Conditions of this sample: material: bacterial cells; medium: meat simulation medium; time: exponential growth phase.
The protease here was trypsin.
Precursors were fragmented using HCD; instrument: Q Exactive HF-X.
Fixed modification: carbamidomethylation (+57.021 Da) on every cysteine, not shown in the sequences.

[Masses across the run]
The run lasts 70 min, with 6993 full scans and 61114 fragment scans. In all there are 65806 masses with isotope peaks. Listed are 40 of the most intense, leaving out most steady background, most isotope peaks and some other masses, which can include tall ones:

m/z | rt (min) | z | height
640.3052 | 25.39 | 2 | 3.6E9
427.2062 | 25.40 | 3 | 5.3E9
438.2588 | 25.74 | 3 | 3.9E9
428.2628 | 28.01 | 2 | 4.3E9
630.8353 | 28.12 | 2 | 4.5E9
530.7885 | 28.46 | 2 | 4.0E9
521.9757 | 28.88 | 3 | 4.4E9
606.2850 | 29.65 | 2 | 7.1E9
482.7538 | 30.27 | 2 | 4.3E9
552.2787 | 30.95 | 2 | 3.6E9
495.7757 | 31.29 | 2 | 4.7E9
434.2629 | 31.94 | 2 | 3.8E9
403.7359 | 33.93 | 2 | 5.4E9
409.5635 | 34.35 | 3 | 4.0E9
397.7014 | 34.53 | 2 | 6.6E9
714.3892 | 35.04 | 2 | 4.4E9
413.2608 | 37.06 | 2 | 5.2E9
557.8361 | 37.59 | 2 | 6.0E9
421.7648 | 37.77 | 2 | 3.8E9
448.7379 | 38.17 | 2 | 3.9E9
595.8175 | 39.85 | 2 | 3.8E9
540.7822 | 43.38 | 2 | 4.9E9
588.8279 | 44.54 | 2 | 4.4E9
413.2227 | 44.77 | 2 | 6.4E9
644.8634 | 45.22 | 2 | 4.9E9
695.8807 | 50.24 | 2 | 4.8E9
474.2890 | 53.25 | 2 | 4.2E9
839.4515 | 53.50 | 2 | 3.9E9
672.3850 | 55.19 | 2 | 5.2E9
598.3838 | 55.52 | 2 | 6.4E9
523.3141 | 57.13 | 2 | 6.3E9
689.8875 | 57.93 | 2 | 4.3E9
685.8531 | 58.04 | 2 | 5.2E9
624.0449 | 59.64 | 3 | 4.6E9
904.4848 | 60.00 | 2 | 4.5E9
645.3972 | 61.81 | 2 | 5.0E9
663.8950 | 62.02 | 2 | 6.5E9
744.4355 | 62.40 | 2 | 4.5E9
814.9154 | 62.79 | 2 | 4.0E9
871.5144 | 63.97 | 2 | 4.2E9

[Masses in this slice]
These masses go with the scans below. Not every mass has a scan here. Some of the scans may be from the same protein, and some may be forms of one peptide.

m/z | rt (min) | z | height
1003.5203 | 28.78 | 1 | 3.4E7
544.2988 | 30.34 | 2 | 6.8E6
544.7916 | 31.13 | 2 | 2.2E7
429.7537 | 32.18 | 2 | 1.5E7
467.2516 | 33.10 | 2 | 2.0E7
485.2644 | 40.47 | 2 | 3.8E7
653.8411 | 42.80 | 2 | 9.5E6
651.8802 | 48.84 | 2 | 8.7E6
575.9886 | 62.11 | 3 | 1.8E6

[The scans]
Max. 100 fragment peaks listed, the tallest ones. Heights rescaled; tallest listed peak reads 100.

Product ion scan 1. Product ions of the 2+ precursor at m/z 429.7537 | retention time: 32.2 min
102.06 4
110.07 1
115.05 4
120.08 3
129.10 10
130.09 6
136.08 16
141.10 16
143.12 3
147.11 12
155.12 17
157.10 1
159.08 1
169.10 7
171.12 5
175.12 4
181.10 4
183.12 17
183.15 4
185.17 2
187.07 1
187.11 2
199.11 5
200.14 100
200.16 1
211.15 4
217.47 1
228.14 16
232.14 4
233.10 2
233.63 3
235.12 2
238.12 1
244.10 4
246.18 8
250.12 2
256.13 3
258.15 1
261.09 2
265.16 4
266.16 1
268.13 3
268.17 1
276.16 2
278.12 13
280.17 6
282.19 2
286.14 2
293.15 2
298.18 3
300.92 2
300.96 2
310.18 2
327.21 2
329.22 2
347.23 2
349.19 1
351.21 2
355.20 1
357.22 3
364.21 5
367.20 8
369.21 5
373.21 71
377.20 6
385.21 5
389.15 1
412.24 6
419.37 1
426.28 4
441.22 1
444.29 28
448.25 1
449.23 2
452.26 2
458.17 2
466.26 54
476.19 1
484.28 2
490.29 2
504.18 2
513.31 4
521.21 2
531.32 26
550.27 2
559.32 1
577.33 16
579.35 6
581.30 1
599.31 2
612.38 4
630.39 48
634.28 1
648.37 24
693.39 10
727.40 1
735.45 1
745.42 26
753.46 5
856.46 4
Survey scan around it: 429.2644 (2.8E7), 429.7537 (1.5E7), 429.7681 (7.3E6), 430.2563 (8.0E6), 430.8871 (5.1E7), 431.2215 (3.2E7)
Hits:
1. IPASLTEK, probability 90%
From: Sugar-phosphatase (yidA, A0AAW8RBG6)
Fragment matches:
m/z 373.21: y7++
m/z 745.42: y7+
m/z 648.37: y6+
m/z 577.33: y5+
m/z 147.11: y1+
m/z 129.10: y1-H2O+
m/z 130.09: y1-NH3+
m/z 377.20: y3+
m/z 364.21: y7-H2O++
m/z 183.15: a2+
m/z 211.15: b2+
m/z 102.06: imm. E
m/z 256.13: int PAS
m/z 351.21: b4-H2O+
m/z 490.29: y4+
m/z 276.16: y2+
m/z 599.31: int PASLTE
m/z 282.19: b3+
m/z 258.15: y2-H2O+
m/z 238.12: int PAS-H2O
m/z 727.40: y7-H2O+
m/z 559.32: y5-H2O+
Probable second peptide in the scan: NIVSPTVK (2+, m/z 429.26): b2+ 228.14, y2+ 246.18, b3+ 327.21, y3+ 347.23, y4+ 444.29, y5+ 531.32, y6+ 630.39

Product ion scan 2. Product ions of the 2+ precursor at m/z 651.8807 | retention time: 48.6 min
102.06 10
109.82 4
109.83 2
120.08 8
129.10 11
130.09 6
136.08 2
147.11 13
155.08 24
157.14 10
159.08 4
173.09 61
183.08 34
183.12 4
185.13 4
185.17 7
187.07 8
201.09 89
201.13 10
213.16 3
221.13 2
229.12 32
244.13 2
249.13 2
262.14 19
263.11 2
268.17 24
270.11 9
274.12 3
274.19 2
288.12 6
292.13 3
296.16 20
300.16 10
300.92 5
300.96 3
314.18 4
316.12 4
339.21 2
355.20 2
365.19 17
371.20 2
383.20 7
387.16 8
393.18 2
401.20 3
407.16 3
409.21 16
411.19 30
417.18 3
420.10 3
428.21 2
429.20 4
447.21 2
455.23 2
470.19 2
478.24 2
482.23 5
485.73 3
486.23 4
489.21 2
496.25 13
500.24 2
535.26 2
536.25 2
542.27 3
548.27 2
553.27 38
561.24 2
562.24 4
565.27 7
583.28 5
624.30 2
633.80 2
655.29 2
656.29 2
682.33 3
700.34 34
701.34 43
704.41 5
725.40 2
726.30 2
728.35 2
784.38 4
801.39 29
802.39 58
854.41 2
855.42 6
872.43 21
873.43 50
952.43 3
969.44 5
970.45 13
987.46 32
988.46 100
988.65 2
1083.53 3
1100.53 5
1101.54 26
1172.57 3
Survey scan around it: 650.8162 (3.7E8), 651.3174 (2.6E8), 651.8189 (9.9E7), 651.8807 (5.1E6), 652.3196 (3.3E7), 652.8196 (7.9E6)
Hits: unidentified

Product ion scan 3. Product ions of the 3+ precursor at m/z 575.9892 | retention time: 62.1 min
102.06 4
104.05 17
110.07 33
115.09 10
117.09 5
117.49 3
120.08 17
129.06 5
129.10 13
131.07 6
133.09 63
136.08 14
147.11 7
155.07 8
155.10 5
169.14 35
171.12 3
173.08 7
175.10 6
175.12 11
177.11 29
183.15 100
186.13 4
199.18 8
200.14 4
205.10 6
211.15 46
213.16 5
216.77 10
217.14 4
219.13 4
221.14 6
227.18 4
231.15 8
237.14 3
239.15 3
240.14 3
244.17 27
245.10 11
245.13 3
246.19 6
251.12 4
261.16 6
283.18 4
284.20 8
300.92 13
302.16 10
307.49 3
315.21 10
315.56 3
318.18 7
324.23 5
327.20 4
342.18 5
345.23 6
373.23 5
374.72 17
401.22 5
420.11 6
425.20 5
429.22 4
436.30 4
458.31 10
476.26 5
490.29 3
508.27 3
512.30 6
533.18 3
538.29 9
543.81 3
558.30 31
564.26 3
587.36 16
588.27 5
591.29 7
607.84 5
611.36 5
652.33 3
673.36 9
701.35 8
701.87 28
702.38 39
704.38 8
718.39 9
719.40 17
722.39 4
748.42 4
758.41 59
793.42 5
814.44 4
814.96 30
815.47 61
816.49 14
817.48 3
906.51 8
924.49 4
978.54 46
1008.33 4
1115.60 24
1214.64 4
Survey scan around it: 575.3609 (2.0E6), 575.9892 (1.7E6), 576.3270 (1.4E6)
Hits:
1. PLLGMVHYLDELGLR, probability 99%
From: Sugar-phosphatase (yidA, A0AAW8RBG6)
Fragment matches:
m/z 183.15: a2+
m/z 815.47: y7+
m/z 758.41: y13++
m/z 211.15: b2+
m/z 978.54: y8+
m/z 702.38: y6+
m/z 110.07: imm. H
m/z 558.30: y9++
m/z 814.96: y14++
m/z 701.87: y12++
m/z 1115.60: y9+
m/z 104.05: imm. M
m/z 374.72: b7++
m/z 587.36: y5+
m/z 136.08: imm. Y
m/z 175.12: y1+
m/z 302.16: int LGM
m/z 458.31: y4+
m/z 673.36: y11++
m/z 199.18: int LL-CO
m/z 284.20: int LLG
m/z 512.30: b5+
m/z 345.23: y3+
m/z 611.36: b6+
m/z 425.20: int GMVH
m/z 607.84: y10++
m/z 324.23: b3+
m/z 748.42: b7+
m/z 227.18: int LL
m/z 102.06: imm. E
m/z 237.14: int VH

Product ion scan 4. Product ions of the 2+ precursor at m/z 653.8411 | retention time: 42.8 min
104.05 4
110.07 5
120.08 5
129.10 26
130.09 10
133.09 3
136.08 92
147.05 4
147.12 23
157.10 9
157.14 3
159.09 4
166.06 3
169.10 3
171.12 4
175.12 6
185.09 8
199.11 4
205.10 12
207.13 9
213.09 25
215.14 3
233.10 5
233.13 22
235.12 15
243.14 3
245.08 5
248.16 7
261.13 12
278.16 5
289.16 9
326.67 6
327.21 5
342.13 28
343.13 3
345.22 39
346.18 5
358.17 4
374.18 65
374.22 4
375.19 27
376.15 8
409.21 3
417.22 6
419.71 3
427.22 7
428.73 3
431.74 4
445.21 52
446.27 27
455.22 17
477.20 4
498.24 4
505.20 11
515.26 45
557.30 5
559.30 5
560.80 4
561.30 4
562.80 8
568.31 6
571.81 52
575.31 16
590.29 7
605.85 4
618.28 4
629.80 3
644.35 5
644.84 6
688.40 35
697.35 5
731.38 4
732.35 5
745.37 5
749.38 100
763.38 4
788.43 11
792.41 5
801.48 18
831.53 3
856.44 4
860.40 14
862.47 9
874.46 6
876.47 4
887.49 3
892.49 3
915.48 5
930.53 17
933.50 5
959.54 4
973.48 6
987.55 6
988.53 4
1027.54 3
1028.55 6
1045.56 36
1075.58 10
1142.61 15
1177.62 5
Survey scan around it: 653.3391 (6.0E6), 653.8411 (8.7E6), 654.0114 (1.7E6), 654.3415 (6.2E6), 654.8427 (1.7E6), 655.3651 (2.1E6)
Hits:
1. [Gln->pyro-Glu]-QVYALPHPENR, probability 95%
From: Sugar-phosphatase (yidA, A0AAW8RBG6)
Fragment matches:
m/z 749.38: y6+
m/z 136.08: imm. Y
m/z 374.18: b3+
m/z 445.21: b4+
m/z 515.26: y4+
m/z 375.19: y6++
m/z 289.16: y2+
m/z 862.47: y7+
m/z 417.22: a4+
m/z 326.67: y5++
m/z 175.12: y1+
m/z 644.84: parent-H2O++
m/z 110.07: imm. H
m/z 792.41: b7+
m/z 1177.62: y10-H2O+
m/z 732.35: y6-NH3+
m/z 933.50: y8+
m/z 346.18: a3+
m/z 431.74: y7++
m/z 731.38: y6-H2O+
m/z 498.24: y4-NH3+
Probable second peptide in the scan: YPDEILETPTK (2+, m/z 653.33): y1+ 147.12, y2+ 248.16, b2+ 261.13, y3+ 345.22, b3+ 376.15, y4+ 446.27, b4+ 505.20, y5+ 575.31, y6+ 688.40, y7+ 801.48, y8+ 930.53, y9+ 1045.56, y10+ 1142.61

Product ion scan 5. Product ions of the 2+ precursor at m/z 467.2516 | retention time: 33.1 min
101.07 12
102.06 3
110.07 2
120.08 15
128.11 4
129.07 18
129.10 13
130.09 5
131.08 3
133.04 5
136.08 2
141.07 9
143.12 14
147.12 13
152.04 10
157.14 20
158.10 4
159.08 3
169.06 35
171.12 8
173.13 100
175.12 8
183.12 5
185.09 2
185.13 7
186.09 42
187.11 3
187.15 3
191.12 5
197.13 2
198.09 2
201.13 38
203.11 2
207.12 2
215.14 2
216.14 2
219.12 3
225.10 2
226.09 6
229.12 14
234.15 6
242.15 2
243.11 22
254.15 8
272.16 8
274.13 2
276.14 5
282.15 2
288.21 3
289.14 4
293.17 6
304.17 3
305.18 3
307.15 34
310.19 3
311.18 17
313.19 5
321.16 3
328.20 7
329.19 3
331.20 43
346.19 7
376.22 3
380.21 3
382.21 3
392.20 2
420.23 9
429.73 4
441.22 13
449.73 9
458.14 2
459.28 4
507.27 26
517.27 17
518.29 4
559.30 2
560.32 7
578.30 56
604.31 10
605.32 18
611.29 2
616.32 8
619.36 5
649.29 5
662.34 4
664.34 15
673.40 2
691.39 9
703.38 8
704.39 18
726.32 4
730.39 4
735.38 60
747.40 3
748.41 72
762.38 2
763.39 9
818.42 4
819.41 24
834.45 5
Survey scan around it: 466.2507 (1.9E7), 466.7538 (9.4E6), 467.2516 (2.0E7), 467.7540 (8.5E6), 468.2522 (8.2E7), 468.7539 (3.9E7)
Hits:
1. GQGIASLCK, probability 99%
From: Sugar-phosphatase (yidA, A0AAW8RBG6)
Fragment matches:
m/z 748.41: y7+
m/z 578.30: y5+
m/z 186.09: b2+
m/z 169.06: b2-NH3+
m/z 307.15: y2+
m/z 507.27: y4+
m/z 243.11: b3+
m/z 147.12: y1+
m/z 129.10: y1-H2O+
m/z 101.07: imm. Q
m/z 420.23: y3+
m/z 691.39: y6+
m/z 226.09: b3-NH3+
m/z 130.09: y1-NH3+
m/z 133.04: imm. C(cam)
m/z 289.14: y2-H2O+
m/z 158.10: a2+
m/z 429.73: y8-H2O++
m/z 329.19: int GIAS
m/z 242.15: int GIA
m/z 225.10: b3-H2O+
Probable second peptide in the scan: TVAFGEPSK (2+, m/z 468.25): b2+ 201.13, y2+ 234.15, b3+ 272.16, y3+ 331.20, y5+ 517.27, y6+ 664.34, y7+ 735.38, y8+ 834.45

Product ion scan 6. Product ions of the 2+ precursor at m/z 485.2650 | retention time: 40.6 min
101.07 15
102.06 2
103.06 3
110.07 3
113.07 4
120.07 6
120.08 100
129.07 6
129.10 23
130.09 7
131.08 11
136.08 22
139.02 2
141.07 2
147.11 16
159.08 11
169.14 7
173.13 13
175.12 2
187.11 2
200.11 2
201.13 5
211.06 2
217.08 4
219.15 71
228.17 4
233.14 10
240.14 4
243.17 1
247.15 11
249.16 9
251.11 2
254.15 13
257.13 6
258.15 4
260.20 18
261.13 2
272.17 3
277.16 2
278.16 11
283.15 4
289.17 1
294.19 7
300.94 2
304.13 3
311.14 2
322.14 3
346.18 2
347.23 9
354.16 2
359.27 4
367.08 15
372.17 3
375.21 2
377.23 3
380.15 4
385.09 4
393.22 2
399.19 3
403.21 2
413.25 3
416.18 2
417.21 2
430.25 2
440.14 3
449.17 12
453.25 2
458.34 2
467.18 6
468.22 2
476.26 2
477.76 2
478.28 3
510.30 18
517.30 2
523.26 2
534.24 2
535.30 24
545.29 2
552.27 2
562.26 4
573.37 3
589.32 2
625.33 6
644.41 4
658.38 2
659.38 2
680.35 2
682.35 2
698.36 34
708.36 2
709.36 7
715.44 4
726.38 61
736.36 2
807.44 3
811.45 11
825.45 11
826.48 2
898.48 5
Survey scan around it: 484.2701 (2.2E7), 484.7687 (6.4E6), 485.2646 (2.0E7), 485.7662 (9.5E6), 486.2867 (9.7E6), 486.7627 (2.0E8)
Hits:
1. ASLYGTVMK, probability 99%
From: Sugar-phosphatase (yidA, A0AAW8RBG6)
Fragment matches:
m/z 698.36: y6+
m/z 535.30: y5+
m/z 129.10: y1-H2O+
m/z 136.08: imm. Y
m/z 147.11: y1+
m/z 254.15: b3-H2O+
m/z 131.08: a2+
m/z 278.16: y2+
m/z 159.08: b2+
m/z 811.45: y7+
m/z 130.09: y1-NH3+
m/z 898.48: y8+
m/z 240.14: int GTV-H2O
m/z 258.15: int GTV
m/z 322.14: int YGT
m/z 377.23: y3+
m/z 304.13: int YGT-H2O
m/z 478.28: y4+
m/z 272.17: b3+
m/z 141.07: b2-H2O+
m/z 680.35: y6-H2O+
m/z 476.26: parent-H2O++
m/z 261.13: y2-NH3+
m/z 417.21: b4-H2O+

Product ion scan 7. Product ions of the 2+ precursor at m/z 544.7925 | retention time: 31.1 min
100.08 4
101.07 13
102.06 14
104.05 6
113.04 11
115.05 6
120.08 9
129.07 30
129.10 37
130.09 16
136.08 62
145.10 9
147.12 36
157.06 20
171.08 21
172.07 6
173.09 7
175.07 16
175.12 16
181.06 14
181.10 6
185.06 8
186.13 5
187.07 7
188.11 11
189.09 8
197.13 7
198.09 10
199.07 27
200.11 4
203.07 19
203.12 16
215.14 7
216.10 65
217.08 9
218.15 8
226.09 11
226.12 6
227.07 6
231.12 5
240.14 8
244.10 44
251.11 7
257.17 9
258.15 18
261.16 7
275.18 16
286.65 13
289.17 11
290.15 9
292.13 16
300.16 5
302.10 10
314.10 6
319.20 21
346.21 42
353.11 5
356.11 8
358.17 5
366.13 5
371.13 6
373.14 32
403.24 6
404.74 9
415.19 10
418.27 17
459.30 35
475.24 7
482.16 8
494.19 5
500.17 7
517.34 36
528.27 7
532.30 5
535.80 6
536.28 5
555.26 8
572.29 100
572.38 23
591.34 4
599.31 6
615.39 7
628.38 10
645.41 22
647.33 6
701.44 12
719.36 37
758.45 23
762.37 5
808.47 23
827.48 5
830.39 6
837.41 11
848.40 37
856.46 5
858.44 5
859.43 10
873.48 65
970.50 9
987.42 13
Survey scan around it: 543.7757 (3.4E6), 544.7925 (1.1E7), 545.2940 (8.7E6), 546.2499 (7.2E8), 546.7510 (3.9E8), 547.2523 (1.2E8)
Hits:
1. TNN[Deamidated]GEILAQK, probability 99%
From: a variant or close relative of Sugar-phosphatase (yidA, A0AAW8RBG6)
Fragment matches:
m/z 216.10: b2+
m/z 873.48: y8+
m/z 346.21: y3+
m/z 129.10: y1-H2O+
m/z 147.12: y1+
m/z 459.30: y4+
m/z 199.07: b2-NH3+
m/z 758.45: y7+
m/z 572.38: y5+
m/z 258.15: y2-NH3+
m/z 130.09: y1-NH3+
m/z 275.18: y2+
m/z 102.06: imm. E
m/z 101.07: imm. Q
m/z 701.44: y6+
m/z 188.11: a2+
m/z 198.09: b2-H2O+
m/z 415.19: int N[Deamidated]GEI
m/z 302.10: int N[Deamidated]GE
m/z 970.50: y9-NH3+
m/z 257.17: y2-H2O+
m/z 500.17: b5-NH3+
m/z 371.13: b4-NH3+
m/z 314.10: b3-NH3+
m/z 536.28: parent-NH3++
m/z 300.16: int GEI

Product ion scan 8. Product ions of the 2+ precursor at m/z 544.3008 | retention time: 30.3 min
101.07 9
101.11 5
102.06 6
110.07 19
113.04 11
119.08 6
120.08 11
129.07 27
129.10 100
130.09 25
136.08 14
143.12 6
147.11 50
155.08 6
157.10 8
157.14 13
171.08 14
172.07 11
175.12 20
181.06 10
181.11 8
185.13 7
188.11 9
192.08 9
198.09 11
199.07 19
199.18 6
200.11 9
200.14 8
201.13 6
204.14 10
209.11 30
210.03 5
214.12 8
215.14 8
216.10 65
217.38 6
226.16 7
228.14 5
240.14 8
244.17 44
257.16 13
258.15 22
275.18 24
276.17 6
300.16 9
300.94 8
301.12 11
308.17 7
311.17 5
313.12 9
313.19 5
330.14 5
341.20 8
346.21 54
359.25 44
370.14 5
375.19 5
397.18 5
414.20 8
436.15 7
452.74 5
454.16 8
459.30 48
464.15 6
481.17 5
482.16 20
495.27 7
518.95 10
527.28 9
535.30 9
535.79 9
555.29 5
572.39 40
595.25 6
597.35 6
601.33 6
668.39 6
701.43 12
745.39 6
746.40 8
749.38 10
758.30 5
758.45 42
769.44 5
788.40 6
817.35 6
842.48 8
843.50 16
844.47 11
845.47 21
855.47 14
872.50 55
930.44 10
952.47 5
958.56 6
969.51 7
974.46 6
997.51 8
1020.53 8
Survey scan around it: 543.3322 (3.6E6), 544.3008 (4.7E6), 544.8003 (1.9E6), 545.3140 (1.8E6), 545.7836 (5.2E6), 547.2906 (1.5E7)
Relative to scan 7, this peptide measures about 0.98 Da lighter. The peaks in common include that scan's b2+, y1+, y2+, y3+, y4+, y5+, y6+ and y7+. Moved by the same mass: that scan's y8+ to 872.50.
Hits:
1. TNNGEILAQK, probability 99%
From: a variant or close relative of Sugar-phosphatase (yidA, A0AAW8RBG6)
Fragment matches:
m/z 129.10: y1-H2O+
m/z 216.10: b2+
m/z 872.50: y8+
m/z 346.21: y3+
m/z 147.11: y1+
m/z 459.30: y4+
m/z 758.45: y7+
m/z 572.39: y5+
m/z 130.09: y1-NH3+
m/z 275.18: y2+
m/z 258.15: y2-NH3+
m/z 199.07: b2-NH3+
m/z 855.47: y8-NH3+
m/z 257.16: y2-H2O+
m/z 701.43: y6+
m/z 301.12: int NGE
m/z 198.09: b2-H2O+
m/z 313.12: b3-NH3+
m/z 188.11: a2+
m/z 300.16: int GEI
m/z 101.07: imm. Q
m/z 535.79: parent-NH3++
m/z 414.20: int NGEI
m/z 969.51: y9-NH3+
m/z 102.06: imm. E
m/z 313.19: int LAQ
m/z 330.14: b3+
m/z 101.11: imm. K
m/z 370.14: b4-NH3+

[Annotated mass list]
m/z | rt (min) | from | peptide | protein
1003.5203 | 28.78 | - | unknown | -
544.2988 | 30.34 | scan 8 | TNNGEILAQK | a variant or close relative of yidA
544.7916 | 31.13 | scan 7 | TNN[Deamidated]GEILAQK | a variant or close relative of yidA
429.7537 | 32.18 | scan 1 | IPASLTEK | yidA
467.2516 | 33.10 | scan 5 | GQGIASLCK | yidA
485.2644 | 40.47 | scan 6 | ASLYGTVMK | yidA
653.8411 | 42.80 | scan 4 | [Gln->pyro-Glu]-QVYALPHPENR | yidA
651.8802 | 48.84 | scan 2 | unknown | -
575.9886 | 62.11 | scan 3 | PLLGMVHYLDELGLR | yidA

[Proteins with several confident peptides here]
- Scans 1, 3, 4, 5, 6, 7 and 8: 6 peptides of Sugar-phosphatase (yidA, A0AAW8RBG6) or of its close relatives.